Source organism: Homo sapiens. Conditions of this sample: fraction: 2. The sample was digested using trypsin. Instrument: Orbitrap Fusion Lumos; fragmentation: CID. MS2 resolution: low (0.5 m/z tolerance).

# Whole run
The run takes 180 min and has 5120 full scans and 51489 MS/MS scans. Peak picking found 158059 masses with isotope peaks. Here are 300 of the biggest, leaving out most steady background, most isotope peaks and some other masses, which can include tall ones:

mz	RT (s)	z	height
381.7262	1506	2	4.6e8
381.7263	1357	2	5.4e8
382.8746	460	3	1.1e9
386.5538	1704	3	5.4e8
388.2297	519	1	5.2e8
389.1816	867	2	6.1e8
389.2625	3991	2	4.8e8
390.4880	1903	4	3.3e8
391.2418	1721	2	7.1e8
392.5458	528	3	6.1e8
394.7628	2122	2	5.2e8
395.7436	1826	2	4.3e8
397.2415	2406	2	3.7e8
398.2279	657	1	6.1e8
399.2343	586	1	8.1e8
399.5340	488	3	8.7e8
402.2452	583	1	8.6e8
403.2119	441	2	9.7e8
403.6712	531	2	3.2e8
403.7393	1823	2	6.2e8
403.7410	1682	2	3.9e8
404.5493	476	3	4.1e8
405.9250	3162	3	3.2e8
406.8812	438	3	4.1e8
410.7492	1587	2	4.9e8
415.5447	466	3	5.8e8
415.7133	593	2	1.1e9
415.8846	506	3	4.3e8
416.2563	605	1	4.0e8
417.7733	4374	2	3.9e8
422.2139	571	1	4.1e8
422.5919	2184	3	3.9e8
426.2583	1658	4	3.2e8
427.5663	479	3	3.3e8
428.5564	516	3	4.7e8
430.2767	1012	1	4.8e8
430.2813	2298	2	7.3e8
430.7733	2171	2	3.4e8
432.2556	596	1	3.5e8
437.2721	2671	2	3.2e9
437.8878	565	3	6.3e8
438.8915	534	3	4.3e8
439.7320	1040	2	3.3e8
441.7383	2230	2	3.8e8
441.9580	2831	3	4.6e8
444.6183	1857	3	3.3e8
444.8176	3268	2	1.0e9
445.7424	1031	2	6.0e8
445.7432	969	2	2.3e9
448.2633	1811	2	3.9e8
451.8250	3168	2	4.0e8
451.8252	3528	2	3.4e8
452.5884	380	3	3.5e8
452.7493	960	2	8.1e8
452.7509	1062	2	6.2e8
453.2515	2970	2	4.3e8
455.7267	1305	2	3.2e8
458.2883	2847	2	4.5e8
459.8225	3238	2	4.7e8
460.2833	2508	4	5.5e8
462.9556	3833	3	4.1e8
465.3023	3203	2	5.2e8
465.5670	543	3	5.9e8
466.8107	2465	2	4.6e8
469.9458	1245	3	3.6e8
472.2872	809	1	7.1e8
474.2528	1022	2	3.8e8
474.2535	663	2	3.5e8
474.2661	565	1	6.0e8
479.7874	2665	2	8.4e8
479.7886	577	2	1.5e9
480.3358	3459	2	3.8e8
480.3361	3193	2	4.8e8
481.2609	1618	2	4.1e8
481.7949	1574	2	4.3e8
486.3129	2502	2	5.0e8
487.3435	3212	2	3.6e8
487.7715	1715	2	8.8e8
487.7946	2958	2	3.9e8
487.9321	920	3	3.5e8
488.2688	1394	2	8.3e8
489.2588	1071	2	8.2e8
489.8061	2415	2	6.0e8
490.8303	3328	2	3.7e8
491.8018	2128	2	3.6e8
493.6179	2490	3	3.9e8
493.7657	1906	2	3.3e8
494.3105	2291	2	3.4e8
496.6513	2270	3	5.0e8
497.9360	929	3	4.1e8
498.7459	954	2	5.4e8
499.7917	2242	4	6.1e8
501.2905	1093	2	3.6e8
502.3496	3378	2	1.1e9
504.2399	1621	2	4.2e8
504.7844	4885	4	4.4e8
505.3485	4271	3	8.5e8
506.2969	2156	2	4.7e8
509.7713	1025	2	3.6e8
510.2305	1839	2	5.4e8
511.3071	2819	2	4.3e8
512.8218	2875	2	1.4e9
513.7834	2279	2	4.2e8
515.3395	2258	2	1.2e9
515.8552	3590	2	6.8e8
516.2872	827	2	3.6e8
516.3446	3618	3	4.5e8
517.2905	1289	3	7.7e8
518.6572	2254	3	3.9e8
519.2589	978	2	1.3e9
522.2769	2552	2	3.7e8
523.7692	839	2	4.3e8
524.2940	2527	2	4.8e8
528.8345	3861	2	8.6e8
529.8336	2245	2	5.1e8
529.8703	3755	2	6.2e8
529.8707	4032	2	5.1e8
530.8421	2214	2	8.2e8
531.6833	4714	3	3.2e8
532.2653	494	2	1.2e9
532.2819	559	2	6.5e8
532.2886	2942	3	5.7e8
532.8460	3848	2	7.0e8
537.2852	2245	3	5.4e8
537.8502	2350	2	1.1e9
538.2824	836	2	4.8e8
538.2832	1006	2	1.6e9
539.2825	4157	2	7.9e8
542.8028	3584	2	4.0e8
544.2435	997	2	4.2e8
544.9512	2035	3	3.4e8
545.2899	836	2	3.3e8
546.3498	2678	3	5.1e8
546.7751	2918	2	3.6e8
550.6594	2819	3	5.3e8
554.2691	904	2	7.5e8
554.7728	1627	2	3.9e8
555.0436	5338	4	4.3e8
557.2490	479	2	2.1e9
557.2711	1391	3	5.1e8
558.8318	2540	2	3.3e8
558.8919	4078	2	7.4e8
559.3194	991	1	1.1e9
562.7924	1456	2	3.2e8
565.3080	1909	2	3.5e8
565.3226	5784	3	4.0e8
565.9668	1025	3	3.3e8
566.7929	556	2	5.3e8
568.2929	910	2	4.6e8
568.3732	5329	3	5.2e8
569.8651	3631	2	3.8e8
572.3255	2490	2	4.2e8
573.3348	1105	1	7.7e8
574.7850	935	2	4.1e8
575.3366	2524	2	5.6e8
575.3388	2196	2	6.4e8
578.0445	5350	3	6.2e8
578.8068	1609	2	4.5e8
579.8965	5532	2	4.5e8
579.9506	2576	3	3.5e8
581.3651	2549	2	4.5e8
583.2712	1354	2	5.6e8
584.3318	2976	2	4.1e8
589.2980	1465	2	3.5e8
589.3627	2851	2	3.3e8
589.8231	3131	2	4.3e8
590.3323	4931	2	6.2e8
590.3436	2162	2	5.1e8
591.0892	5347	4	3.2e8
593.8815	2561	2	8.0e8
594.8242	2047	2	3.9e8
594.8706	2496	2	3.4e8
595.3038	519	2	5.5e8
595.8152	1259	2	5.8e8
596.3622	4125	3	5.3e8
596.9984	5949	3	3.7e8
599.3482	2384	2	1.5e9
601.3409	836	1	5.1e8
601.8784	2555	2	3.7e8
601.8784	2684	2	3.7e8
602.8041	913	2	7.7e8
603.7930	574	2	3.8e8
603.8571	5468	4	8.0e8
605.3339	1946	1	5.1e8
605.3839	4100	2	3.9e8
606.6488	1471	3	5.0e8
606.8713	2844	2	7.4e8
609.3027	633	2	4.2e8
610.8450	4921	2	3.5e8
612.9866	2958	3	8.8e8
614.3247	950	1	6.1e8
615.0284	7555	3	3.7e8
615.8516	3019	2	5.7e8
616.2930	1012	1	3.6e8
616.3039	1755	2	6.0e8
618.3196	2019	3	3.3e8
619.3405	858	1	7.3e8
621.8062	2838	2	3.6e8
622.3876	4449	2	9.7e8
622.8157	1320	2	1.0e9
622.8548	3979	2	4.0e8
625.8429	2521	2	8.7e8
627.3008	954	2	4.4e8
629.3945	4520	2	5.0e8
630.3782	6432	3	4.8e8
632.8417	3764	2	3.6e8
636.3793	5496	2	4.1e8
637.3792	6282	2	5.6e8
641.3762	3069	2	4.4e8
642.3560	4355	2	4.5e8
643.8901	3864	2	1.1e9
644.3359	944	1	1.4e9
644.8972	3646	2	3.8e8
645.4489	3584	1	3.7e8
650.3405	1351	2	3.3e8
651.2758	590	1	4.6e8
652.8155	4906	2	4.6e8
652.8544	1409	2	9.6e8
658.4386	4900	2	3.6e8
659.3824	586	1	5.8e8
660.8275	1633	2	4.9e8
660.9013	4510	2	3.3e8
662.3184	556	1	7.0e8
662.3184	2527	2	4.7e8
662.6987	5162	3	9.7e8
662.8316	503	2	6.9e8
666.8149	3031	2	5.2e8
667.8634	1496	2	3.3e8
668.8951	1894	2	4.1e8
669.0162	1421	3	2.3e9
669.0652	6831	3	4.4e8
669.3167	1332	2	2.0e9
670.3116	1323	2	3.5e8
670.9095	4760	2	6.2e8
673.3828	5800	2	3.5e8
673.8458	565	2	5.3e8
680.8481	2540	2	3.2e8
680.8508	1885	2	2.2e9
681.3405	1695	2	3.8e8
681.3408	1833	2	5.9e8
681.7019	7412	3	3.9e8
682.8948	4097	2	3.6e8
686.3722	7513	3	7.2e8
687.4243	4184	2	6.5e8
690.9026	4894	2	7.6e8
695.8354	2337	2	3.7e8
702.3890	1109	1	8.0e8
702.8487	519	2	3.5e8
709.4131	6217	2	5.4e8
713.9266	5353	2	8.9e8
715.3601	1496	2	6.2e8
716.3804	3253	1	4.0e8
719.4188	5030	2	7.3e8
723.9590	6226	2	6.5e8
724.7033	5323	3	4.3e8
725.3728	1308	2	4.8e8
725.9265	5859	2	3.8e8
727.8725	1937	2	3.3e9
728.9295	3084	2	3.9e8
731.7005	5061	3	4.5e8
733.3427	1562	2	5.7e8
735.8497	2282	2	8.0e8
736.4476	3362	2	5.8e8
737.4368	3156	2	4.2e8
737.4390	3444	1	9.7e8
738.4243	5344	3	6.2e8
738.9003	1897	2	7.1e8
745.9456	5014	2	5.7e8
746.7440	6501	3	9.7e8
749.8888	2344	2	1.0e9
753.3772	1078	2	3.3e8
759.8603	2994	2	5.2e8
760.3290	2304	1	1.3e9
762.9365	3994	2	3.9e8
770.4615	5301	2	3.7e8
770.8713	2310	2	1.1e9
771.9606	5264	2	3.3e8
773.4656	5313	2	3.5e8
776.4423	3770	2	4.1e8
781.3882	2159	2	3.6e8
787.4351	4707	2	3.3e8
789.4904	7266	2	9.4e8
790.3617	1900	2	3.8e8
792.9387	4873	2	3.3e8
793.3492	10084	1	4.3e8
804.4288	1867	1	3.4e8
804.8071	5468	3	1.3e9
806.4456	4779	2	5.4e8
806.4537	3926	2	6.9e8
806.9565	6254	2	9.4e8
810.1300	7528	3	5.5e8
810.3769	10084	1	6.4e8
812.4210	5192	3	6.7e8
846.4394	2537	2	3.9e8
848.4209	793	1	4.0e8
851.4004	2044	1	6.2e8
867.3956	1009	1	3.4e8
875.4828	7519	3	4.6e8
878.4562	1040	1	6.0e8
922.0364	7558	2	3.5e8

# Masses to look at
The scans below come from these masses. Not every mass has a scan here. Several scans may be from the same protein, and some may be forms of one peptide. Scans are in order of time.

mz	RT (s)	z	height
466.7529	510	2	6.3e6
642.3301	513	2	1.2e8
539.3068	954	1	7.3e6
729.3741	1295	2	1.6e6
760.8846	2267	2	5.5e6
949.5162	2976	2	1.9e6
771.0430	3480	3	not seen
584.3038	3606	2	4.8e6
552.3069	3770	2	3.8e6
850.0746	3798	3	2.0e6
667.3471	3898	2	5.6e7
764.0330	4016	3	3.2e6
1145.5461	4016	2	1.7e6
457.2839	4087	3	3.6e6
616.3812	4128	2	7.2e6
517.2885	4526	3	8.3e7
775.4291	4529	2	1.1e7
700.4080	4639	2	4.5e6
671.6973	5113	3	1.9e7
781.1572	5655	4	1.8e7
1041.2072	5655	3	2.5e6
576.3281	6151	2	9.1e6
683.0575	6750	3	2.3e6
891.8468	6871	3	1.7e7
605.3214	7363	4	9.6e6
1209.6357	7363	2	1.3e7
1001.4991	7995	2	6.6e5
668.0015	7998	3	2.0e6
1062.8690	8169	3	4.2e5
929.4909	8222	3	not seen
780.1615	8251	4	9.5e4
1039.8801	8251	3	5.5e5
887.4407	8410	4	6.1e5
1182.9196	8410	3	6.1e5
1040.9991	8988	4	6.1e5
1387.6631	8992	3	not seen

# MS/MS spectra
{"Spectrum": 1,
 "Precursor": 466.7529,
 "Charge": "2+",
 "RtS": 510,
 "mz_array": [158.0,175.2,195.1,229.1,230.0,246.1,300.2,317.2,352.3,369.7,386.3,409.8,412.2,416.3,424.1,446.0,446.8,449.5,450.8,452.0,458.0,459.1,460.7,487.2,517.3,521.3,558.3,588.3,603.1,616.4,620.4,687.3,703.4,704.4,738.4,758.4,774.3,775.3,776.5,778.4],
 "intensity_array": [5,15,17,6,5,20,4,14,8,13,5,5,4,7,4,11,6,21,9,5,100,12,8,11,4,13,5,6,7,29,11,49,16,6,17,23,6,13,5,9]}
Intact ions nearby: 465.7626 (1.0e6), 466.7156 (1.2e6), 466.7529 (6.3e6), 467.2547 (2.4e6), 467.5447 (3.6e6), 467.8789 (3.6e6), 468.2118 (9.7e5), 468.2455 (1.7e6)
Proposed peptide: (tmt)-GEAEAAR [likely, 80%]
From: Plectin (PLEC, Q15149), if the peptide is right
Fragment ions: 158.0 [y1-17], 175.2 [y1], 229.1 [y2-17], 246.1 [y2], 300.2 [y3-17], 317.2 [y3], 416.3 [b2], 458.0 [prec-18^2], 487.2 [b3], 517.3 [y5], 588.3 [a4], 616.4 [b4], 687.3 [b5], 758.4 [b6]

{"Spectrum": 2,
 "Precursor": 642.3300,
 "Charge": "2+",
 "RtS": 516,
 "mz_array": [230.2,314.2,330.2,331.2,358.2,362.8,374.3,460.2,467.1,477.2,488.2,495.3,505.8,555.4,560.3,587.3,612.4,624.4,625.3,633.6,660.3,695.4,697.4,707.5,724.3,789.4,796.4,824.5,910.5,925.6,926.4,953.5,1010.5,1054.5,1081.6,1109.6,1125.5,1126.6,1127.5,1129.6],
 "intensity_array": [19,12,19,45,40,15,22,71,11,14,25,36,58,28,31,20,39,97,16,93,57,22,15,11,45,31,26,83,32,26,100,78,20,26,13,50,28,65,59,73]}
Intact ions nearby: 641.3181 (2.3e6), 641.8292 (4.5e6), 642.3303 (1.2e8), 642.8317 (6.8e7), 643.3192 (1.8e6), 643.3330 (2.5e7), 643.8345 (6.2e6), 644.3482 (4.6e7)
Proposed peptide: (tmt)-QHEAEEGVR [near certain, 99%]
From: Plectin (PLEC, Q15149)
Fragment ions: 314.2 [y3-17], 330.2 [a1], 331.2 [y3], 358.2 [b1], 460.2 [y4], 477.2 [b2-18], 495.3 [b2], 505.8 [b7^2], 555.4 [b8^2], 624.4 [b3], 625.3 [b3+i], 633.6 [prec-18^2], 660.3 [y6], 695.4 [b4], 789.4 [y7], 796.4 [a5], 824.5 [b5], 926.4 [y8], 953.5 [b6], 1010.5 [b7], 1081.6 [a8], 1109.6 [b8]

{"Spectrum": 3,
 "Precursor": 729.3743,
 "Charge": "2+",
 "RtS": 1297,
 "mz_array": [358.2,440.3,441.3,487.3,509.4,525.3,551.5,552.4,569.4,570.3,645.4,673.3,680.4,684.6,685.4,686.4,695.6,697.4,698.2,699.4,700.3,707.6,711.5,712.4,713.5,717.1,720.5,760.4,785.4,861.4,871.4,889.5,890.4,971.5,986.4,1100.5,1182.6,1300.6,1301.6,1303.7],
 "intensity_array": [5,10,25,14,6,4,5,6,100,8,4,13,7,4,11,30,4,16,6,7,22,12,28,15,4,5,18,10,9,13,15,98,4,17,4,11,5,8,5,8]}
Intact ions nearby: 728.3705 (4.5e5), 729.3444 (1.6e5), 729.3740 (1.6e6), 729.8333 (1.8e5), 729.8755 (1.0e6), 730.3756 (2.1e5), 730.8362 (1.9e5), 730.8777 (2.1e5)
Proposed peptide: (tmt)-QEGESEPPVTR [near certain, 99%]
From: tRNA (uracil-5-)-methyltransferase homolog A (TRMT2A, Q8IZ69)
Fragment ions: 487.3 [b2], 552.4 [y5-17], 569.4 [y5], 570.3 [y5+i], 645.4 [a4], 673.3 [b4], 680.4 [y6-18], 720.5 [prec-18^2], 760.4 [b5], 785.4 [y7], 861.4 [a6], 871.4 [b6-18], 889.5 [b6], 890.4 [b6+i], 971.5 [y9], 986.4 [b7], 1100.5 [y10], 1182.6 [b9]

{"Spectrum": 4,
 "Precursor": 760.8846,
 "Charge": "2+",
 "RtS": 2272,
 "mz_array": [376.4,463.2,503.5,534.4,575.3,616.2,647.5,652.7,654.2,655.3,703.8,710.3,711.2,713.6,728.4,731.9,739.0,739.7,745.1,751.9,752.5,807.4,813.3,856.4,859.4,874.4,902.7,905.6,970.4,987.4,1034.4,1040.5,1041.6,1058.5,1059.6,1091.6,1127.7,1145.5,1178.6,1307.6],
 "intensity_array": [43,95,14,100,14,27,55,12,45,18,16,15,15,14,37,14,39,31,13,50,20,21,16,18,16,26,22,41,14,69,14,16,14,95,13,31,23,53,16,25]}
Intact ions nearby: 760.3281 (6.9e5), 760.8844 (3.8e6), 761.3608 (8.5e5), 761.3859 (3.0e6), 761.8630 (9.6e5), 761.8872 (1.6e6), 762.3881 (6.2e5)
Proposed peptide: NVESGEEELASK(tmt) [near certain, 99%]
From: Serine/threonine-protein phosphatase PGAM5, mitochondrial (PGAM5, Q96HS1)
Fragment ions: 376.4 [y1], 463.2 [y2], 534.4 [y3], 616.2 [b6], 647.5 [y4], 654.2 [y10^2], 703.8 [y11^2], 745.1 [b7], 751.9 [prec-18^2], 856.4 [b8-18], 874.4 [b8], 905.6 [y6], 970.4 [b9-17], 987.4 [b9], 1034.4 [y7], 1040.5 [b10-18], 1058.5 [b10], 1059.6 [b10+i], 1091.6 [y8], 1127.7 [b11-18], 1145.5 [b11], 1178.6 [y9], 1307.6 [y10]

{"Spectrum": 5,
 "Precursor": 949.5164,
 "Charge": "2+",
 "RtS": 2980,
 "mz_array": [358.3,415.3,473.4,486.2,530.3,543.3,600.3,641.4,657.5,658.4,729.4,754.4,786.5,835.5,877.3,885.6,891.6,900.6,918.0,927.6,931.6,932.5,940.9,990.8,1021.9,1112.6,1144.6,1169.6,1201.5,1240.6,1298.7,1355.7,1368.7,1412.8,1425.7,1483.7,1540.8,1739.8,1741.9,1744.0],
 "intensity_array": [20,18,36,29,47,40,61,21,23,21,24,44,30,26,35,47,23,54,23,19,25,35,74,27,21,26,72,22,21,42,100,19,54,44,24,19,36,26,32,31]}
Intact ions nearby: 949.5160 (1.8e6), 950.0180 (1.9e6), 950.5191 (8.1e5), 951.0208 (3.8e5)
Proposed peptide: (tmt)-QGAGGPGPGGFGAQGPK(tmt) [near certain, 99%]
From: Heat shock 70 kDa protein 1A (HSPA1A, P0DMV8)
Fragment ions: 358.3 [b1], 415.3 [b2], 473.4 [y2], 486.2 [b3], 530.3 [y3], 543.3 [b4], 600.3 [b5], 641.4 [y4-17], 658.4 [y4], 729.4 [y5], 754.4 [b7], 786.5 [y6], 891.6 [b9-17], 940.9 [prec-18^2], 1112.6 [b11], 1144.6 [y10], 1169.6 [b12], 1201.5 [y11], 1240.6 [b13], 1298.7 [y12], 1355.7 [y13], 1368.7 [b14], 1412.8 [y14], 1425.7 [b15], 1483.7 [y15], 1540.8 [y16]

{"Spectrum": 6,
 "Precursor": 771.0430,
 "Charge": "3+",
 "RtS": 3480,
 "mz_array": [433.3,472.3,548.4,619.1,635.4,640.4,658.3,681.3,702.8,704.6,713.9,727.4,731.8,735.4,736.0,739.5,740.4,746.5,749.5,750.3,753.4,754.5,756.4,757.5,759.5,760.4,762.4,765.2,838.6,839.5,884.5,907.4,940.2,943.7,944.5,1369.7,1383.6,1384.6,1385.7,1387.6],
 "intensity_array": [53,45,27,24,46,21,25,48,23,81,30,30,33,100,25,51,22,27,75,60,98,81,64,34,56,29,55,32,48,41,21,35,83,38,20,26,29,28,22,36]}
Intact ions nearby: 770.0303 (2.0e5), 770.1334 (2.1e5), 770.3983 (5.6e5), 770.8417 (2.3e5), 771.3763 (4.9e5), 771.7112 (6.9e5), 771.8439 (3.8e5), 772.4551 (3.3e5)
Proposed peptide: (tmt)-SFGC(cam)PEYGQLGHNSDGK(tmt) [very likely, 90%]
From: Protein RCC2 (RCC2, Q9P258)
Fragment ions: 433.3 [y2], 472.3 [y7^2], 548.4 [y3], 635.4 [y4], 681.3 [b4], 702.8 [y11^2], 749.5 [y5], 765.2 [prec-18^3], 907.4 [b6], 940.2 [b15^2], 943.7 [y7], 944.5 [y7+i]

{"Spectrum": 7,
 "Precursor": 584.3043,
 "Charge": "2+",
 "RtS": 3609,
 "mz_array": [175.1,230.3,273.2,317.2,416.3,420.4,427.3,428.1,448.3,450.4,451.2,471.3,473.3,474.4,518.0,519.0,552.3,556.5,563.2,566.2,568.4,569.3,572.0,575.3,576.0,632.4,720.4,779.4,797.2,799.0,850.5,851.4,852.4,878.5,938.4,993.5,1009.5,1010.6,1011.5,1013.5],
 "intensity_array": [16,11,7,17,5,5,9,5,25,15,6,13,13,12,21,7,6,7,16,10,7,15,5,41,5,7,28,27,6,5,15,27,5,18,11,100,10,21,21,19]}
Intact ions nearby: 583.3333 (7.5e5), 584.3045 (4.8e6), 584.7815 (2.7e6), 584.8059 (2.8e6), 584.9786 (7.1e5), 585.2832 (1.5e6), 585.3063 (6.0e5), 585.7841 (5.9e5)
Proposed peptide: (tmt)-SMPSFVDR [near certain, 99%]
From: Ubiquitin carboxyl-terminal hydrolase 16 (USP16, Q9Y5T5)
Fragment ions: 175.1 [y1], 273.2 [y2-17], 317.2 [b1], 420.4 [a2], 448.3 [b2], 575.3 [prec-18^2], 632.4 [b4], 720.4 [y6], 779.4 [b5], 850.5 [a6], 851.4 [y7], 852.4 [y7+i], 878.5 [b6], 993.5 [b7]

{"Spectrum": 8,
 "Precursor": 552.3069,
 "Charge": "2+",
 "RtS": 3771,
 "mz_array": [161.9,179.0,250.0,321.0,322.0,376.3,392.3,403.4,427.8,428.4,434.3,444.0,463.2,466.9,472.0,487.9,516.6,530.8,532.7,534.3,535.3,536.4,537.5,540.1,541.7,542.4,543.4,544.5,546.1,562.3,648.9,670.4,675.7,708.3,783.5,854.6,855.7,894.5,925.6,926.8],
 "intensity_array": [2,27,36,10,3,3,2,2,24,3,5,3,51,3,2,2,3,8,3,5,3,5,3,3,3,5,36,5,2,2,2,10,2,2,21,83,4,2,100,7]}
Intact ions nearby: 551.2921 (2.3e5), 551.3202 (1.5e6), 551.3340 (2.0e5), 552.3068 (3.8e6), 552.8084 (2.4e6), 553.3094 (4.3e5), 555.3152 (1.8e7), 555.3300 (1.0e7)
Proposed peptide: (tmt)-QALQLAAC(cam) [near certain, 99%]
From: Serine/threonine-protein phosphatase PGAM5, mitochondrial (PGAM5, Q96HS1)
Fragment ions: 179.0 [y1], 250.0 [y2], 321.0 [y3], 434.3 [y4], 542.4 [b3], 543.4 [prec-18^2], 562.3 [y5], 670.4 [b4], 783.5 [b5], 854.6 [b6], 855.7 [b6+i], 925.6 [b7], 926.8 [b7+i]

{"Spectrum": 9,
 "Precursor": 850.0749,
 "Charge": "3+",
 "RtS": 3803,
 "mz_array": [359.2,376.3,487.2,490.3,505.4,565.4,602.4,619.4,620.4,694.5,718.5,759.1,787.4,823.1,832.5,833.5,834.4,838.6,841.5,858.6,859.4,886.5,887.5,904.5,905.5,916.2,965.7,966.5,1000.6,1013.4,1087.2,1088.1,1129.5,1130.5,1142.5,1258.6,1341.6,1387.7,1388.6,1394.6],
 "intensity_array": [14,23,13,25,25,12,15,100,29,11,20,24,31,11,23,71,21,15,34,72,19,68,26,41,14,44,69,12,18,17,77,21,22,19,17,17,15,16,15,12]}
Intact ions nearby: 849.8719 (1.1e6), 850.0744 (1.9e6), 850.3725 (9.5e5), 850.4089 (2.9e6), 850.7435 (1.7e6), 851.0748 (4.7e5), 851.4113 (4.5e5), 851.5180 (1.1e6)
Proposed peptide: (tmt)-EMPAEVNEEEEQADVNEK(tmt) [near certain, 99%]
From: Protein Shroom3 (SHROOM3, Q8TF72)
Fragment ions: 359.2 [b1], 376.3 [y1], 490.3 [b2], 505.4 [y2], 565.4 [b8^2], 602.4 [y3-17], 619.4 [y3], 620.4 [y3+i], 694.5 [b10^2], 718.5 [y4], 759.1 [b11^2], 787.4 [b5], 823.1 [b12^2 or y12-18^2], 833.5 [y5], 834.4 [y5+i], 858.6 [b13^2], 886.5 [b6], 904.5 [y6], 905.5 [y6+i], 916.2 [b14^2], 965.7 [b15^2], 1000.6 [b7], 1013.4 [b16-18^2], 1087.2 [b17^2], 1129.5 [b8], 1130.5 [b8+i], 1258.6 [b9], 1387.7 [b10], 1388.6 [b10+i]

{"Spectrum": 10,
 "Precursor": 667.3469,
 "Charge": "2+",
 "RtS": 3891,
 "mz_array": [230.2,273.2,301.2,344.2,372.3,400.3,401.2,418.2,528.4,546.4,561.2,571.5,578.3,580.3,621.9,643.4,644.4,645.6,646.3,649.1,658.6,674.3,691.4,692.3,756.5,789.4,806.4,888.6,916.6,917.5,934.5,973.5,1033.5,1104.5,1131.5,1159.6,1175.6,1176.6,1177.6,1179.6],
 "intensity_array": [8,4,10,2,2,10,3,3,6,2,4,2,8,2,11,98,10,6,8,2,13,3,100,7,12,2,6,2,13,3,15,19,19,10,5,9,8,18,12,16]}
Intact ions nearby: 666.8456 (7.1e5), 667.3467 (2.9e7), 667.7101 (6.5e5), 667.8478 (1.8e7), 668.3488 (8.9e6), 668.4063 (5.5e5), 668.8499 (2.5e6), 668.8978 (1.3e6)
Proposed peptide: (tmt)-AVQDLC(cam)GWR [near certain, 99%]
From: Protein RCC2 (RCC2, Q9P258)
Fragment ions: 273.2 [a1], 301.2 [b1], 372.3 [a2], 400.3 [b2], 418.2 [y3], 528.4 [b3], 561.2 [y4-17], 578.3 [y4], 643.4 [b4], 644.4 [b4+i], 658.6 [prec-18^2], 674.3 [y5-17], 691.4 [y5], 692.3 [y5+i], 756.5 [b5], 789.4 [y6-17], 806.4 [y6], 916.6 [b6], 934.5 [y7], 973.5 [b7], 1033.5 [y8], 1131.5 [a8], 1159.6 [b8]

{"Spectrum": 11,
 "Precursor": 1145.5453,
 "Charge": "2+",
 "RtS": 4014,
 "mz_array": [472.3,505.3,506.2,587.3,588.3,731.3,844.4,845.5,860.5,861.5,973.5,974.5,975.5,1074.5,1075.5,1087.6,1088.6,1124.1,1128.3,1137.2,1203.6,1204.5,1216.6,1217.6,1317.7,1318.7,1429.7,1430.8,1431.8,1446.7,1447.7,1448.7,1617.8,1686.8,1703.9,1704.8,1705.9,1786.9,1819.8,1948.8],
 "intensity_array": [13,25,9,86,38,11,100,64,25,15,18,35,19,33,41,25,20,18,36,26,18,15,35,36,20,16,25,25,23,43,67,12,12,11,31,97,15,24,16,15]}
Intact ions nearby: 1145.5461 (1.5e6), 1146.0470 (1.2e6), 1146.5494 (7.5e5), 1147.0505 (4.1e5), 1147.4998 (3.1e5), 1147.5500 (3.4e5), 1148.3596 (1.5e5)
Proposed peptide: (tmt)-IEDSGENLETEPLESQDR [near certain, 99%]
From: Ribonuclease P protein subunit p38 (RPP38, P78345)
Fragment ions: 472.3 [b2], 505.3 [y4], 506.2 [y4+i], 587.3 [b3], 588.3 [b3+i], 731.3 [b5], 844.4 [y7], 845.5 [y7+i], 860.5 [b6], 861.5 [b6+i], 973.5 [y8], 974.5 [b7], 975.5 [b7+i], 1074.5 [y9], 1087.6 [b8], 1088.6 [b8+i], 1203.6 [y10], 1204.5 [y10+i], 1216.6 [b9], 1317.7 [b10], 1318.7 [b10+i], 1429.7 [b11-17], 1446.7 [b11], 1686.8 [y15-17], 1703.9 [y15]

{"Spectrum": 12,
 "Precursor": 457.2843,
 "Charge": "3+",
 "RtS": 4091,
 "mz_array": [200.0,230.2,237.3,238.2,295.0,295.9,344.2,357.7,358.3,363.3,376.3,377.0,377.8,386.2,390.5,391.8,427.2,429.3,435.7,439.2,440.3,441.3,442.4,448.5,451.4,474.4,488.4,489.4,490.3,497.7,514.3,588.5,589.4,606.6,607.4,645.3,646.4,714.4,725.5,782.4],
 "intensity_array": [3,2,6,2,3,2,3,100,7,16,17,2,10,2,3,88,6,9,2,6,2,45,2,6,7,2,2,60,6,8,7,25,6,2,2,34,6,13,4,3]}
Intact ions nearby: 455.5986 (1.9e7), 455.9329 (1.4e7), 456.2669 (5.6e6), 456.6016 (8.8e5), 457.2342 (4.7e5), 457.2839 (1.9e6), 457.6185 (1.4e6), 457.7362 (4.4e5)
Proposed peptide: (tmt)-GNLMHVLK(tmt) [very likely, 85%]
From: Receptor-interacting serine/threonine-protein kinase 1 (RIPK1, Q13546)
Fragment ions: 358.3 [y1-18], 363.3 [y4^2], 376.3 [y1], 391.8 [b5^2], 429.3 [y5^2], 441.3 [b6^2], 489.4 [y2], 490.3 [y2+i], 497.7 [b7^2], 514.3 [b3], 588.5 [y3], 589.4 [y3+i], 645.3 [b4], 646.4 [b4+i], 725.5 [y4], 782.4 [b5]

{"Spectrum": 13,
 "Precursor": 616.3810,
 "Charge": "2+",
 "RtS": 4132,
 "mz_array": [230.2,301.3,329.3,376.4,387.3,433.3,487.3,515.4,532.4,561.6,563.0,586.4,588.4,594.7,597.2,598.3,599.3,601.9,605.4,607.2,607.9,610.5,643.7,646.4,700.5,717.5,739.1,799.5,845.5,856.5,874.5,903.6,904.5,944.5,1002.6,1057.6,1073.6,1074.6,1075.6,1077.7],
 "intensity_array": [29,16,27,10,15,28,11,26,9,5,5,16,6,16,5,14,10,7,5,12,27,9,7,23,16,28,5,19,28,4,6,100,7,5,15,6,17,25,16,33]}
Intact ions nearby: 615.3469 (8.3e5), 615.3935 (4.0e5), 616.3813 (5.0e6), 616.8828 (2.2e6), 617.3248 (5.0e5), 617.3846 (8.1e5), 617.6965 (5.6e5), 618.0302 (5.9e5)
Proposed peptide: (tmt)-VWANVGK(tmt) [near certain, 99%]
From: Inositol polyphosphate 4-phosphatase type II (INPP4B, O15327)
Fragment ions: 301.3 [a1], 329.3 [b1], 376.4 [y1], 433.3 [y2], 487.3 [a2], 515.4 [b2], 532.4 [y3], 586.4 [b3], 607.2 [prec-18^2], 646.4 [y4], 700.5 [b4 or y5-17], 717.5 [y5], 799.5 [b5], 856.5 [b6], 903.6 [y6], 904.5 [y6+i]

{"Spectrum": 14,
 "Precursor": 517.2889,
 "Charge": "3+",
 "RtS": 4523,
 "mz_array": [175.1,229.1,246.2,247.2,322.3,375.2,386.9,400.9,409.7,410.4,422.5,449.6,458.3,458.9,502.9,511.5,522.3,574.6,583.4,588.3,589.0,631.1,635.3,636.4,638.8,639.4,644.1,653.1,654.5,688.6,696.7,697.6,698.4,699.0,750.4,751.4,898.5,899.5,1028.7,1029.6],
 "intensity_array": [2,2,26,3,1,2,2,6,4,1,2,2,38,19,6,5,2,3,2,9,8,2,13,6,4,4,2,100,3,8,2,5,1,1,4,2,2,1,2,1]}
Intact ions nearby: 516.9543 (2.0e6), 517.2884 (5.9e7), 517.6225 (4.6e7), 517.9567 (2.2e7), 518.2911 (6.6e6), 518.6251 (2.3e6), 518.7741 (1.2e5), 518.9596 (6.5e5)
Proposed peptide: (tmt)-RLTAEDLFEAR [near certain, 99%]
From: Plectin (PLEC, Q15149)
Fragment ions: 175.1 [y1], 229.1 [y2-17], 246.2 [y2], 375.2 [y3], 400.9 [b5^2], 458.3 [b6^2], 511.5 [prec-18^3], 588.3 [b8^2], 635.3 [y5], 636.4 [y5+i], 653.1 [b9^2], 654.5 [b4-17], 688.6 [b10^2], 750.4 [y6], 751.4 [y6+i], 898.5 [b6-17], 899.5 [b6-17+i], 1028.7 [b7], 1029.6 [b7+i]

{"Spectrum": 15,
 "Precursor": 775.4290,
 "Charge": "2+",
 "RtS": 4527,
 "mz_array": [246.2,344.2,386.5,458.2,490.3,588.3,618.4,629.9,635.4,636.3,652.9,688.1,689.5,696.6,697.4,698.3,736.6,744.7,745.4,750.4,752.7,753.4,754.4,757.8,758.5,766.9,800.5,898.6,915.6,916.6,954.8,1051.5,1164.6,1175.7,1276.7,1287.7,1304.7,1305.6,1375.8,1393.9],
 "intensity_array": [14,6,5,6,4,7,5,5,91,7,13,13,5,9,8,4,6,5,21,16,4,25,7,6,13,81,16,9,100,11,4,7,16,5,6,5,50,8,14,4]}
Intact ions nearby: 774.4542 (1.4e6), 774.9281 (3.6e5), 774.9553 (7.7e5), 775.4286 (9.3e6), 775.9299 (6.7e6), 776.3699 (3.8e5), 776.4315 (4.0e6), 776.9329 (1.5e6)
The same neutral mass as scan 14, in a different charge state and at about the same time. The peaks in common include that scan's b8^2, b9^2, y2, y5 and y6.
Proposed peptide: (tmt)-RLTAEDLFEAR [near certain, 99%]
From: Plectin (PLEC, Q15149)
Fragment ions: 246.2 [y2], 386.5 [b1], 588.3 [b8^2], 618.4 [y5-17], 635.4 [y5], 636.3 [y5+i], 652.9 [b9^2], 750.4 [y6], 766.9 [prec-18^2], 800.5 [b5], 898.6 [b6-17], 915.6 [b6], 916.6 [b6+i], 1051.5 [y9], 1164.6 [y10], 1175.7 [b8], 1276.7 [a9], 1287.7 [b9-17], 1304.7 [b9], 1305.6 [b9+i], 1375.8 [b10]

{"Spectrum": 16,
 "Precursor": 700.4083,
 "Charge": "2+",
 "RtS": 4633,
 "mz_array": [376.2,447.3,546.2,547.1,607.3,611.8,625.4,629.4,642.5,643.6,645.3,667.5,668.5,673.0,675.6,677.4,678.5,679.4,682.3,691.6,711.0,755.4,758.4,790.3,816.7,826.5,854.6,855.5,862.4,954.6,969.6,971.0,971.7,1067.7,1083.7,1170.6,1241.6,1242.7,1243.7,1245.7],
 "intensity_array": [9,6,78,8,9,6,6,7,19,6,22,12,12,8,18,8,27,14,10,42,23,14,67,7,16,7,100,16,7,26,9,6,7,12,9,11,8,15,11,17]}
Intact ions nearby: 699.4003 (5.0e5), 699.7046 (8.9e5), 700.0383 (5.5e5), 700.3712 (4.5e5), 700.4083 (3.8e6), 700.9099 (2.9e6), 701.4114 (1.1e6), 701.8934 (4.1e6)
Proposed peptide: (tmt)-SNDVLPVITGR [near certain, 99%]
From: Inositol polyphosphate 4-phosphatase type II (INPP4B, O15327)
Fragment ions: 546.2 [b3], 547.1 [b3+i], 625.4 [y6-17], 642.5 [y6], 643.6 [y6+i], 645.3 [b4], 691.6 [prec-18^2], 755.4 [y7], 758.4 [b5], 854.6 [y8], 855.5 [b6], 954.6 [b7], 969.6 [y9], 1067.7 [b8], 1083.7 [y10]

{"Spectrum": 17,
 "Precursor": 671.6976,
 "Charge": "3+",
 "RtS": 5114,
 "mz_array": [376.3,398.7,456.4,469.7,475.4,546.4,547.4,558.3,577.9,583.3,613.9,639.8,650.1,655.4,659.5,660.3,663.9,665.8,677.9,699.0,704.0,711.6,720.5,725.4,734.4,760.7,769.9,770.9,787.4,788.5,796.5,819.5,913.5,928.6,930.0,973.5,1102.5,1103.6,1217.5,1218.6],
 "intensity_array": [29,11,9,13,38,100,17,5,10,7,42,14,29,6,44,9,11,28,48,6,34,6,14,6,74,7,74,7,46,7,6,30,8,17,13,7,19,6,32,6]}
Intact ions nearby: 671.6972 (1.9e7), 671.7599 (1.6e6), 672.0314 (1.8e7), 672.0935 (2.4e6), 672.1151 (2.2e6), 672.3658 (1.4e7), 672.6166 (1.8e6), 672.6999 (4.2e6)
Proposed peptide: (tmt)-NLTNDWEDHLAVK(tmt) [near certain, 99%]
From: Heat shock protein HSP 90-alpha A2 (HSP90AA2P, Q14568)
Fragment ions: 376.3 [y1], 398.7 [y5^2], 456.4 [y6^2], 475.4 [y2], 546.4 [y3], 547.4 [y3+i], 558.3 [b3], 613.9 [y8^2], 655.4 [b4-17], 659.5 [y4], 660.3 [y4+i], 665.8 [prec-18^3], 677.9 [b9^2], 725.4 [b10-18^2], 734.4 [b10^2], 769.9 [b11^2], 787.4 [b5], 788.5 [b5+i], 796.5 [y5], 819.5 [b12^2], 973.5 [b6], 1102.5 [b7], 1103.6 [b7+i], 1217.5 [b8], 1218.6 [b8+i]

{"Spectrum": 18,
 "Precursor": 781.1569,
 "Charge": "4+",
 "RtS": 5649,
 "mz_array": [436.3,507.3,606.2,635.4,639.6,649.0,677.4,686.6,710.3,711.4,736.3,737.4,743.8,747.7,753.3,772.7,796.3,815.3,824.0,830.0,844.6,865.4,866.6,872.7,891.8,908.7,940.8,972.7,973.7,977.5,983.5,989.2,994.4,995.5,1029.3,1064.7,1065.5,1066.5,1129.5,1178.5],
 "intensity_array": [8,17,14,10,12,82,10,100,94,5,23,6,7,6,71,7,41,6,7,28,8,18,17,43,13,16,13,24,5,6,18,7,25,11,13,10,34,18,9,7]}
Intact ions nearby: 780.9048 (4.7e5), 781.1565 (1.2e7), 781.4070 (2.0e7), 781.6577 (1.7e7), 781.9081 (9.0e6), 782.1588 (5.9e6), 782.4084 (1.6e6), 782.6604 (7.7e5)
Proposed peptide: (tmt)-RLQEDK(tmt)EQMAQQLAEETQGFQR [near certain, 99%]
From: Plectin (PLEC, Q15149)
Fragment ions: 436.3 [b5^2], 507.3 [y4], 606.2 [b11^3 or b6-18^2], 635.4 [y5], 649.0 [b12^3], 686.6 [b13^3], 710.3 [b14^3], 736.3 [y6], 737.4 [y6+i], 753.3 [y13^2 or b15^3], 796.3 [b16^3], 830.0 [b17^3], 844.6 [b10^2], 865.4 [y7], 872.7 [b18^3], 891.8 [b19^3], 908.7 [b11^2], 940.8 [b20^3], 972.7 [b12^2], 977.5 [y8-17], 983.5 [b21^3], 994.4 [y8], 995.5 [y8+i], 1029.3 [b13^2], 1064.7 [b14^2], 1065.5 [y9], 1066.5 [y9+i], 1129.5 [b15^2], 1178.5 [y10]

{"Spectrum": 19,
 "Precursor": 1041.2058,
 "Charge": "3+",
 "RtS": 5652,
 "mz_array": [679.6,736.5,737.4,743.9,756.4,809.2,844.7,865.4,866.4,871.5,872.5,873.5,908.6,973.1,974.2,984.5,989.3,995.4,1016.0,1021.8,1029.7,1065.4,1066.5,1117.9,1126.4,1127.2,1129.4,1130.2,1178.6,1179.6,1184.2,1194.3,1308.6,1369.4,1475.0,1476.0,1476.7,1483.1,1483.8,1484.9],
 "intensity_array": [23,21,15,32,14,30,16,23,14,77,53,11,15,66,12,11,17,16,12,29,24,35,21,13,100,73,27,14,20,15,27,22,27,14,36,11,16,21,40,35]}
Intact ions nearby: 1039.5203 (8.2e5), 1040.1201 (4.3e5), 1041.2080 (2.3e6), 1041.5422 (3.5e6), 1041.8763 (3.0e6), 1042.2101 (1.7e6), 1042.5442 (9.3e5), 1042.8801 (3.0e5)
Same neutral mass as scan 18, at another charge and at about the same time. Shared peaks include scan 18's b10^2, b11^2, b15^2, y6, y7, y9 and y10.
Proposed peptide: (tmt)-RLQEDK(tmt)EQMAQQLAEETQGFQR [near certain, 99%]
From: Plectin (PLEC, Q15149)
Fragment ions: 679.6 [b7^2], 736.5 [y6], 756.4 [b4], 809.2 [b9^2], 844.7 [b10^2], 865.4 [y7], 866.4 [y7+i], 871.5 [b5], 872.5 [b5+i], 908.6 [b11^2], 1065.4 [y9], 1066.5 [y9+i], 1126.4 [y17^2], 1129.4 [b15^2], 1178.6 [y10], 1179.6 [y10+i], 1308.6 [b18^2]

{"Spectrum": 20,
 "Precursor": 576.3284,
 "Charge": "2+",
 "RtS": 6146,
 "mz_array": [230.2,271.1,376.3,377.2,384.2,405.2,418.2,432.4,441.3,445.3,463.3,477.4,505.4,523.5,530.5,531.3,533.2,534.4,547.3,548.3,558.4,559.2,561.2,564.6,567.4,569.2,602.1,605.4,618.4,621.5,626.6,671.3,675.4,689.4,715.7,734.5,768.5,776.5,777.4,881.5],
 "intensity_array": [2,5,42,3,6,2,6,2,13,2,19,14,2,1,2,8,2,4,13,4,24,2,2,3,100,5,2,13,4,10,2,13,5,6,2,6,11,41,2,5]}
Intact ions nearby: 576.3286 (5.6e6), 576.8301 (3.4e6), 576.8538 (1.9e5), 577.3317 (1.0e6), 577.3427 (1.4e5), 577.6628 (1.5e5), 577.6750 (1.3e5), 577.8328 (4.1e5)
Proposed peptide: (tmt)-M(ox)PGSASK(tmt) [likely, 80%]
From: Isoform 6 of Protein YIF1B (YIF1B, Q5BJH7-6), if the peptide is right
Fragment ions: 376.3 [y1], 445.3 [y2-18], 463.3 [y2], 531.3 [b3], 534.4 [y3], 567.4 [prec-18^2], 618.4 [b4], 621.5 [y4], 671.3 [b5-18], 689.4 [b5], 776.5 [b6], 777.4 [b6+i]

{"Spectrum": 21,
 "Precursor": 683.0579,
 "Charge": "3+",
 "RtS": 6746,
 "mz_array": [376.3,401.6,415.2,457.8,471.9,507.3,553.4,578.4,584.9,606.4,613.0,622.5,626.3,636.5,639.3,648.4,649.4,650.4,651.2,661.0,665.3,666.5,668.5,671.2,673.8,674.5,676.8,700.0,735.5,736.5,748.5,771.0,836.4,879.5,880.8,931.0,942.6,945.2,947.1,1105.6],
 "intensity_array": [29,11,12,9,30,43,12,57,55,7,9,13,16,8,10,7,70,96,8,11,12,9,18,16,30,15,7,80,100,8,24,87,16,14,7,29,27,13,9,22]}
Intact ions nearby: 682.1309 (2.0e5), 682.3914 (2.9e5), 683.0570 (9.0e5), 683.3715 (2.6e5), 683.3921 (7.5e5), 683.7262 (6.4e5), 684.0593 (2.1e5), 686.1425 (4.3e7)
Proposed peptide: (tmt)-RPAQFLPEMVAAMK(tmt) [near certain, 99%]
From: Leucine-rich repeat-containing protein 41 (LRRC41, Q15345)
Fragment ions: 376.3 [y1], 415.2 [b5^2], 471.9 [b6^2], 507.3 [y2], 553.4 [y8^2], 578.4 [y3], 584.9 [b8^2], 649.4 [y4], 650.4 [b9^2], 674.5 [y10-18^2], 700.0 [b10^2], 735.5 [b11^2], 748.5 [y5], 771.0 [b12^2], 836.4 [b13^2], 879.5 [y6], 942.6 [b6], 1105.6 [y8]

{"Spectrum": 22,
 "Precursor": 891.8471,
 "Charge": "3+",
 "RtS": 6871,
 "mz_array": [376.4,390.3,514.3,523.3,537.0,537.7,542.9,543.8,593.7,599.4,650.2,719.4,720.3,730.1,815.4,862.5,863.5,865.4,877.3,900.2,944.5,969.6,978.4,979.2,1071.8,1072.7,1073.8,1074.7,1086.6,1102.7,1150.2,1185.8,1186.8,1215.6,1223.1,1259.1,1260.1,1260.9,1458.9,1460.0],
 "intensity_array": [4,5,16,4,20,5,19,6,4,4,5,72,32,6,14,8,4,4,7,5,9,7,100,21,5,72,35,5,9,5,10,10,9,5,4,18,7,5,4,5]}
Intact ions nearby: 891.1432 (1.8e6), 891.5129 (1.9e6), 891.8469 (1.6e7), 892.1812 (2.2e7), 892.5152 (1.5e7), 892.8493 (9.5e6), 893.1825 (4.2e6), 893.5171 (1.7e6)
Proposed peptide: (tmt)-C(cam)ITDPQTGLC(cam)LLPLK(tmt)EK(tmt) [near certain, 99%]
From: Plectin (PLEC, Q15149)
Fragment ions: 376.4 [y1], 390.3 [b1], 523.3 [b7^2], 537.0 [y5^2], 542.9 [b8-18^2], 599.4 [b9-18^2], 719.4 [b4], 720.3 [b4+i], 730.1 [y8^2], 815.4 [y10^2], 862.5 [y3], 863.5 [y3+i], 865.4 [y11^2], 944.5 [b6], 978.4 [y13^2], 1072.7 [y5], 1073.8 [y5+i], 1086.6 [y15^2], 1102.7 [b8], 1185.8 [y6], 1186.8 [y6+i], 1215.6 [b9], 1458.9 [y8], 1460.0 [y8+i]

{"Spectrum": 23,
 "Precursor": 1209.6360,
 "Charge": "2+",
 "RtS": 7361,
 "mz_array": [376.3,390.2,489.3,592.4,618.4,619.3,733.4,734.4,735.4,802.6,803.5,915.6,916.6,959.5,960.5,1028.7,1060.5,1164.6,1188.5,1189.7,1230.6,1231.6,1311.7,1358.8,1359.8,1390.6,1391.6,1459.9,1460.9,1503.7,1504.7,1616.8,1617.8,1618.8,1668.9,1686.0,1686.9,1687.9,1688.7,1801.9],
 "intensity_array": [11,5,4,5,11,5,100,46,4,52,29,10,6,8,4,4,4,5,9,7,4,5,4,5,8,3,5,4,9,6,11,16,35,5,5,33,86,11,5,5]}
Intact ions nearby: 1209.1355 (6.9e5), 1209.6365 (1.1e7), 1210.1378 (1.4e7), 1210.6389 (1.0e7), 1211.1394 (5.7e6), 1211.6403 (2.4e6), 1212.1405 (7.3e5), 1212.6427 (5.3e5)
Proposed peptide: (tmt)-C(cam)VEDPETGLC(cam)LLPLTDK(tmt) [near certain, 99%]
From: Plectin (PLEC, Q15149)
Fragment ions: 376.3 [y1], 390.2 [b1], 489.3 [b2], 592.4 [y3], 618.4 [b3], 619.3 [b3+i], 733.4 [b4], 734.4 [b4+i], 802.6 [y5], 803.5 [y5+i], 915.6 [y6], 916.6 [y6+i], 959.5 [b6], 960.5 [b6+i], 1028.7 [y7], 1060.5 [b7], 1188.5 [y8], 1189.7 [y8+i], 1230.6 [b9], 1358.8 [y10], 1390.6 [b10], 1459.9 [y11], 1503.7 [b11], 1616.8 [b12], 1668.9 [y13-17], 1686.0 [y13]

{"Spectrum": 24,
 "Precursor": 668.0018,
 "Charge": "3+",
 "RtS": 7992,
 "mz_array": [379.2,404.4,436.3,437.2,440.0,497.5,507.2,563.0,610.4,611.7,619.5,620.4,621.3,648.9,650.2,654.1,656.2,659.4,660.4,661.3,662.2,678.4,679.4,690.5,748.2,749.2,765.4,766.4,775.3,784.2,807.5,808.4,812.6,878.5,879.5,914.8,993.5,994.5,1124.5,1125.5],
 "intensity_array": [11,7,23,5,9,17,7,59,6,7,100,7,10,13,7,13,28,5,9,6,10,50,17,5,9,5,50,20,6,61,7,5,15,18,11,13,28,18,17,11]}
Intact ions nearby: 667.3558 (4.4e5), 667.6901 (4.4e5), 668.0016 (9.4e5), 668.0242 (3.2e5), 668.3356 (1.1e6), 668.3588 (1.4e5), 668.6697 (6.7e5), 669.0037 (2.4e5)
Proposed peptide: (tmt)-SITEFADMLSGNAGGFR [near certain, 99%]
From: Plectin (PLEC, Q15149)
Fragment ions: 379.2 [y3], 404.4 [b5^2], 436.3 [y4], 437.2 [y4+i], 440.0 [y9^2], 497.5 [b7^2], 507.2 [y5], 563.0 [b8^2 or y11^2], 610.4 [b9-18^2], 619.5 [b9^2], 621.3 [y6], 654.1 [b10-18^2], 660.4 [b4], 662.2 [prec-18^3], 678.4 [y7], 679.4 [y7+i], 765.4 [y8], 766.4 [y8+i], 784.2 [b13^2], 807.5 [b5], 812.6 [b14^2], 878.5 [y9 or b6], 914.8 [b16^2], 993.5 [b7], 994.5 [b7+i], 1124.5 [y11 or b8]

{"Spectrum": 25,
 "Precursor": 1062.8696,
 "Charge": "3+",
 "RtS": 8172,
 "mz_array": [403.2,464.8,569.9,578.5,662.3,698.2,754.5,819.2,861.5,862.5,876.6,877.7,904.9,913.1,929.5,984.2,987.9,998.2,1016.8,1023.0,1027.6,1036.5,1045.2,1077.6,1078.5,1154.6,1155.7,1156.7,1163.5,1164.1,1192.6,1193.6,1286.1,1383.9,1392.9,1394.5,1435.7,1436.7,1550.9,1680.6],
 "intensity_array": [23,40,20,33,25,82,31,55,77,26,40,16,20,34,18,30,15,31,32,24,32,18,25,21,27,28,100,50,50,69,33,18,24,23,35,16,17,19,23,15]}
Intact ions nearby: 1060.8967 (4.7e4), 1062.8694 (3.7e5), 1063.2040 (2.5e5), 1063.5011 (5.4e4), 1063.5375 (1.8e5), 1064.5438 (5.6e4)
Proposed peptide: (tmt)-IYGHLDVQPAALEDGWDSEPFTLVER [near certain, 99%]
From: Cytosolic non-specific dipeptidase (CNDP2, Q96KP4)
Fragment ions: 403.2 [y3], 464.8 [b6^2], 578.5 [b8^2], 662.3 [b10^2], 698.2 [b11^2], 754.5 [b12^2], 819.2 [b13^2], 861.5 [y7], 862.5 [y7+i], 876.6 [b14^2], 904.9 [b15^2], 998.2 [b16^2], 1016.8 [y18^2], 1027.6 [b7], 1077.6 [y9], 1154.6 [b19-18^2], 1155.7 [b8], 1156.7 [b8+i], 1163.5 [b19^2], 1192.6 [y10], 1193.6 [y10+i], 1286.1 [b21^2], 1383.9 [b23-18^2], 1392.9 [b23^2], 1435.7 [y12], 1436.7 [y12+i], 1550.9 [y13]

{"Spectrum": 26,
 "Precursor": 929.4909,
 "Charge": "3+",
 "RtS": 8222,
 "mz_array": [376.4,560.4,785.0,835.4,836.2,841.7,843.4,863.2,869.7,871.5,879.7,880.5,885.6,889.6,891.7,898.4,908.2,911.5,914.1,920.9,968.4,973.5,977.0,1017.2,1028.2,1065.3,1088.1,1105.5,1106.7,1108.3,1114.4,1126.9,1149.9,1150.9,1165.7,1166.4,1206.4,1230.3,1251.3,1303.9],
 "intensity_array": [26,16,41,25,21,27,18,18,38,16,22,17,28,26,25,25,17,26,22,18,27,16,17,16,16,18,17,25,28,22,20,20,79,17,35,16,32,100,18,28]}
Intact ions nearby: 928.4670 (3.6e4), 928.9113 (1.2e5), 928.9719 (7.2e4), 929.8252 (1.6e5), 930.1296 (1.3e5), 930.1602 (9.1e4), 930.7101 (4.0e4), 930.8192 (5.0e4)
Proposed peptide: (tmt)-IVDDC(cam)GGAFTM(ox)GVIGGGVFQAIK(tmt) [likely, 80%]; (tmt)-IVDDC(cam)GGAFTMGTIGGGIFQAIK(tmt) [long shot, 5%]
Different peptides fit this precursor.
From: Mitochondrial import inner membrane translocase subunit Tim17-B (TIMM17B, O60830), if the peptide is right
Fragment ions (best match): 376.4 [y1], 560.4 [y3], 785.0 [b13^2], 835.4 [y5], 841.7 [b14^2], 869.7 [b15^2], 871.5 [b6-18], 885.6 [y15^2], 889.6 [b6 or b16-18^2], 898.4 [b16^2], 920.9 [y16^2], 977.0 [b18^2], 1106.7 [y20-18^2], 1114.4 [b20^2], 1149.9 [b21^2], 1206.4 [b22^2]

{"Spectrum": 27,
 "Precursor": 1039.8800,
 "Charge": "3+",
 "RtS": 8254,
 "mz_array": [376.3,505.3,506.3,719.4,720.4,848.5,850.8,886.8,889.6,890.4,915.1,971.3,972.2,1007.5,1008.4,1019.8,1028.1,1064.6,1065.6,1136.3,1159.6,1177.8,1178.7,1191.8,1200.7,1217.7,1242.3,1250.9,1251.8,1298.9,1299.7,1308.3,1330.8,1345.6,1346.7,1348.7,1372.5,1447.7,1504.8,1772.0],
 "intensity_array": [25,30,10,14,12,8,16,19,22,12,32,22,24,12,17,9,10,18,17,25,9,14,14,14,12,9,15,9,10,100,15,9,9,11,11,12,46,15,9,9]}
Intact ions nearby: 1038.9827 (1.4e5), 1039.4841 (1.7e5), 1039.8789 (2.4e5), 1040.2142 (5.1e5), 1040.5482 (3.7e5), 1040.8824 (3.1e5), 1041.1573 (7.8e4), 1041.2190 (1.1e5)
Proposed peptide: (tmt)-LASWSDPTEETGPVAGILDTETLEK(tmt) [very likely, 90%]
From: Plectin (PLEC, Q15149)
Fragment ions: 376.3 [y1], 505.3 [y2], 506.3 [y2+i], 719.4 [y4], 848.5 [y5], 850.8 [b14^2], 889.6 [b6], 890.4 [b6+i], 971.3 [b17^2], 1064.6 [y7], 1159.6 [y8-18], 1177.8 [y8], 1250.9 [b22^2], 1330.8 [y10-17], 1345.6 [b10], 1346.7 [b10+i]

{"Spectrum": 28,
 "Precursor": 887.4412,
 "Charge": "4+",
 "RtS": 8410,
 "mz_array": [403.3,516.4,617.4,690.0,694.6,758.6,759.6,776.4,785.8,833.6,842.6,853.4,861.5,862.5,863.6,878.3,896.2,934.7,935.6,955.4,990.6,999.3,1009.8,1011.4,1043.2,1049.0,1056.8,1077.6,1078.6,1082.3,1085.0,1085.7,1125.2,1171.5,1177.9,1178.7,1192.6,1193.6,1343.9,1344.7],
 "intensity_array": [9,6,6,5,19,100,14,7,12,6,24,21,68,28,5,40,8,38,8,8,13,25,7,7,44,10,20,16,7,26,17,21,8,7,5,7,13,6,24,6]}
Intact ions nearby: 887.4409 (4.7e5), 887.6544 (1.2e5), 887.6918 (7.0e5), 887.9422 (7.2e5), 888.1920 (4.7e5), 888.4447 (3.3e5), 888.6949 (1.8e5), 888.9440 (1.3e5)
Relative to scan 25, the neutral mass is about 360.15 Da heavier. The peaks in common include scan 25's y3, y7, y9 and y10. Moved by the same mass, divided by the ion's charge: scan 25's b8^2 to 758.6 (b11^2 here), b10^2 to 842.6 (b13^2 here), b11^2 to 878.3 (b14^2 here), b12^2 to 934.7 (b15^2 here), b13^2 to 999.3 (b16^2 here).
Proposed peptide: (tmt)-TVC(cam)IYGHLDVQPAALEDGWDSEPFTLVER [near certain, 99%]
From: Cytosolic non-specific dipeptidase (CNDP2, Q96KP4)
Fragment ions: 403.3 [y3], 516.4 [y4], 617.4 [y5], 690.0 [y11^2], 694.6 [b10^2], 758.6 [b11^2], 842.6 [b13^2], 861.5 [y7], 862.5 [y7+i], 878.3 [b14^2], 934.7 [b15^2], 990.6 [y8], 999.3 [b16^2], 1056.8 [b17^2], 1077.6 [y9], 1078.6 [y9+i], 1085.0 [b18^2], 1192.6 [y10], 1193.6 [y10+i], 1343.9 [b22^2]

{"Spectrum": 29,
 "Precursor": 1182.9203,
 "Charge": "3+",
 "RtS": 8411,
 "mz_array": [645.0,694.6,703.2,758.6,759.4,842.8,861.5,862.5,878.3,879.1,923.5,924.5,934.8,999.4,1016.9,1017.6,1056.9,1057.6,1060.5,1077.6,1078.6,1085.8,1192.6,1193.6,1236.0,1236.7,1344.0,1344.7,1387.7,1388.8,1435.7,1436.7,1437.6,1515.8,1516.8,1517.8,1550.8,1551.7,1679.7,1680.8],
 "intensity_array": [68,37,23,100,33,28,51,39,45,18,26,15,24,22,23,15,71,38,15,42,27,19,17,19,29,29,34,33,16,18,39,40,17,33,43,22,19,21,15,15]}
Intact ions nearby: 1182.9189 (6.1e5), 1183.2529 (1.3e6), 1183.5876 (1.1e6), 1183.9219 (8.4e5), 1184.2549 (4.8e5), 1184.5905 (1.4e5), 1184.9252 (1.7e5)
The same neutral mass as scan 28, at another charge and at about the same time. Recurring here: that scan's b14^2, b15^2, b16^2, b17^2, b22^2, y7, y9 and y10.
Proposed peptide: (tmt)-TVC(cam)IYGHLDVQPAALEDGWDSEPFTLVER [near certain, 99%]
From: Cytosolic non-specific dipeptidase (CNDP2, Q96KP4)
Fragment ions: 645.0 [b9^2], 694.6 [b10^2], 758.6 [b11^2], 842.8 [b13^2], 861.5 [y7], 878.3 [b14^2], 923.5 [b6], 924.5 [b6+i], 934.8 [b15^2], 999.4 [b16^2], 1016.9 [y18^2], 1056.9 [b17^2], 1060.5 [b7], 1077.6 [y9], 1078.6 [y9+i], 1192.6 [y10], 1344.0 [b22^2], 1387.7 [b10], 1435.7 [y12], 1436.7 [y12+i], 1515.8 [b11], 1550.8 [y13], 1551.7 [y13+i], 1679.7 [y14], 1680.8 [y14+i]

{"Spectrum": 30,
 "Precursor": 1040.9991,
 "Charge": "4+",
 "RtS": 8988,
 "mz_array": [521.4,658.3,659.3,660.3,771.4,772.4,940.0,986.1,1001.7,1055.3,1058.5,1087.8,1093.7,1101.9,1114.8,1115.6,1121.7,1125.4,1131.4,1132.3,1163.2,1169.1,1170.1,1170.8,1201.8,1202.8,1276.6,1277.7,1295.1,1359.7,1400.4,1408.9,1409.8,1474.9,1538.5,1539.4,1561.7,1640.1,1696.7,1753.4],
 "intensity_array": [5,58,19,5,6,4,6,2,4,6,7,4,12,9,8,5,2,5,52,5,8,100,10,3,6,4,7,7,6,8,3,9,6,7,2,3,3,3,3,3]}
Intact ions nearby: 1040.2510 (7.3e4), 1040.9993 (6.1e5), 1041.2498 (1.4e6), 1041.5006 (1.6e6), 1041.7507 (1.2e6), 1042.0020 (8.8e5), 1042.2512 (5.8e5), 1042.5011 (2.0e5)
Proposed peptide: (tmt)-AFEETQIDIPGGGSHGGSTMSLWEVMQSDLIPEEQR [toss-up, 60%]
From: Plectin (PLEC, Q15149), if the peptide is right
Fragment ions: 658.3 [y5], 659.3 [y5+i], 771.4 [y6], 772.4 [y6+i], 1101.9 [b20^2], 1131.4 [y19-18^2 or y19-17^2], 1201.8 [b22^2], 1276.6 [b9], 1277.7 [b9+i], 1408.9 [b25^2], 1538.5 [b27^2]

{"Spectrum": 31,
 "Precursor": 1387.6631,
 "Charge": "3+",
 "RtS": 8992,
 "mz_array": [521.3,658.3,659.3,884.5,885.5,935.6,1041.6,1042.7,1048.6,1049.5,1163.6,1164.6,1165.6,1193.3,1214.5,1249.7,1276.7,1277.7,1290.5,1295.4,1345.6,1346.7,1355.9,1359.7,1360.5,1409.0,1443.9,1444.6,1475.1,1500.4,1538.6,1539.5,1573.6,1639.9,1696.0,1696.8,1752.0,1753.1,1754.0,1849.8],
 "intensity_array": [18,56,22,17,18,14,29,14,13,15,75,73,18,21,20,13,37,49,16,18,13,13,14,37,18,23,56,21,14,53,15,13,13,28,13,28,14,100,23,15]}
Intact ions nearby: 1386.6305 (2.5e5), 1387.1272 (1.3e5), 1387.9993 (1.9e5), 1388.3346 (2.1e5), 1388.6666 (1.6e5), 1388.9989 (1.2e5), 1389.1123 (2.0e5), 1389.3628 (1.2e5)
Proposed peptide: (tmt)-AFEETQIDIPGGGSHGGSTMSLWEVMQSDLIPEEQR [very likely, 90%]
From: Plectin (PLEC, Q15149)
Fragment ions: 658.3 [y5], 659.3 [y5+i], 884.5 [y7], 935.6 [b6], 1048.6 [b7], 1163.6 [b8], 1214.5 [y10], 1276.7 [b9], 1345.6 [y11], 1346.7 [y11+i], 1409.0 [b25^2], 1444.6 [y12], 1538.6 [b27^2], 1696.0 [b30^2]

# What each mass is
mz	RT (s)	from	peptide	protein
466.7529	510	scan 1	(tmt)-GEAEAAR (uncertain)	PLEC, if the peptide is right
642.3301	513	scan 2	(tmt)-QHEAEEGVR	PLEC
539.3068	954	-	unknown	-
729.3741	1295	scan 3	(tmt)-QEGESEPPVTR	TRMT2A
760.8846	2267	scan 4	NVESGEEELASK(tmt)	PGAM5
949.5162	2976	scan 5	(tmt)-QGAGGPGPGGFGAQGPK(tmt)	HSPA1A
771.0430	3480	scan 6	(tmt)-SFGC(cam)PEYGQLGHNSDGK(tmt)	RCC2
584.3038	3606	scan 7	(tmt)-SMPSFVDR	USP16
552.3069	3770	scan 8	(tmt)-QALQLAAC(cam)	PGAM5
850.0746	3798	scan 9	(tmt)-EMPAEVNEEEEQADVNEK(tmt)	SHROOM3
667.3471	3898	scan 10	(tmt)-AVQDLC(cam)GWR	RCC2
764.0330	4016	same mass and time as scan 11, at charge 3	(tmt)-IEDSGENLETEPLESQDR	RPP38
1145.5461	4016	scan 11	(tmt)-IEDSGENLETEPLESQDR	RPP38
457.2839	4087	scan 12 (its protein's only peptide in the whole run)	(tmt)-GNLMHVLK(tmt)	RIPK1 (rests on one peptide)
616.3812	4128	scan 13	(tmt)-VWANVGK(tmt)	INPP4B
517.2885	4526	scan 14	(tmt)-RLTAEDLFEAR	PLEC
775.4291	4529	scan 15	(tmt)-RLTAEDLFEAR	PLEC
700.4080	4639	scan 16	(tmt)-SNDVLPVITGR	INPP4B
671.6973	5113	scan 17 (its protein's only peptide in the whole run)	(tmt)-NLTNDWEDHLAVK(tmt)	HSP90AA2P (rests on one peptide)
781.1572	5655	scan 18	(tmt)-RLQEDK(tmt)EQMAQQLAEETQGFQR	PLEC
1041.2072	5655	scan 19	(tmt)-RLQEDK(tmt)EQMAQQLAEETQGFQR	PLEC
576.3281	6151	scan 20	(tmt)-M(ox)PGSASK(tmt) (uncertain)	YIF1B, if the peptide is right
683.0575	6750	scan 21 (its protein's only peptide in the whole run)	(tmt)-RPAQFLPEMVAAMK(tmt)	LRRC41 (rests on one peptide)
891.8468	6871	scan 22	(tmt)-C(cam)ITDPQTGLC(cam)LLPLK(tmt)EK(tmt)	PLEC
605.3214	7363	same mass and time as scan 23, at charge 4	(tmt)-C(cam)VEDPETGLC(cam)LLPLTDK(tmt)	PLEC
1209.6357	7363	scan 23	(tmt)-C(cam)VEDPETGLC(cam)LLPLTDK(tmt)	PLEC
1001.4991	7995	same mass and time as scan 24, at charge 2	(tmt)-SITEFADMLSGNAGGFR	PLEC
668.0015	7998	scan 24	(tmt)-SITEFADMLSGNAGGFR	PLEC
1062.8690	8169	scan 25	(tmt)-IYGHLDVQPAALEDGWDSEPFTLVER	CNDP2
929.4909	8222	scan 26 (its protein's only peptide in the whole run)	(tmt)-IVDDC(cam)GGAFTM(ox)GVIGGGVFQAIK(tmt) (uncertain)	TIMM17B, if the peptide is right (rests on one peptide)
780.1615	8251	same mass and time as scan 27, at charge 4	(tmt)-LASWSDPTEETGPVAGILDTETLEK(tmt)	PLEC
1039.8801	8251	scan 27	(tmt)-LASWSDPTEETGPVAGILDTETLEK(tmt)	PLEC
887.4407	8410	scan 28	(tmt)-TVC(cam)IYGHLDVQPAALEDGWDSEPFTLVER	CNDP2
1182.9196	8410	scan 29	(tmt)-TVC(cam)IYGHLDVQPAALEDGWDSEPFTLVER	CNDP2
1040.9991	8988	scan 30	(tmt)-AFEETQIDIPGGGSHGGSTMSLWEVMQSDLIPEEQR (uncertain)	PLEC, if the peptide is right
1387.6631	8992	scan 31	(tmt)-AFEETQIDIPGGGSHGGSTMSLWEVMQSDLIPEEQR	PLEC

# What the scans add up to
- Scans 2, 14, 15, 18, 19, 22, 23, 24, 27 and 31: 8 peptides of Plectin (PLEC, Q15149). These scans cover residues 2482-2503, 2696-2704, 3008-3024, 3703-3738, 3783-3793, 4245-4261, 4365-4381 and 4404-4428 of its 4684 residues. Scans 1 and 30 may belong here too.
- Scans 4 and 8: 2 peptides of Serine/threonine-protein phosphatase PGAM5, mitochondrial (PGAM5, Q96HS1). These scans cover residues 5-12 and 77-88 of its 289 residues.
- Scans 6 and 10: 2 peptides of Protein RCC2 (RCC2, Q9P258). These scans cover residues 277-293 and 423-431 of its 522 residues.
- Scans 13 and 16: 2 peptides of Inositol polyphosphate 4-phosphatase type II (INPP4B, O15327). These scans cover residues 524-530 and 701-711 of its 924 residues.
- Scans 25, 28 and 29: 2 peptides of Cytosolic non-specific dipeptidase (CNDP2, Q96KP4). These scans cover residues 93-121 of its 475 residues.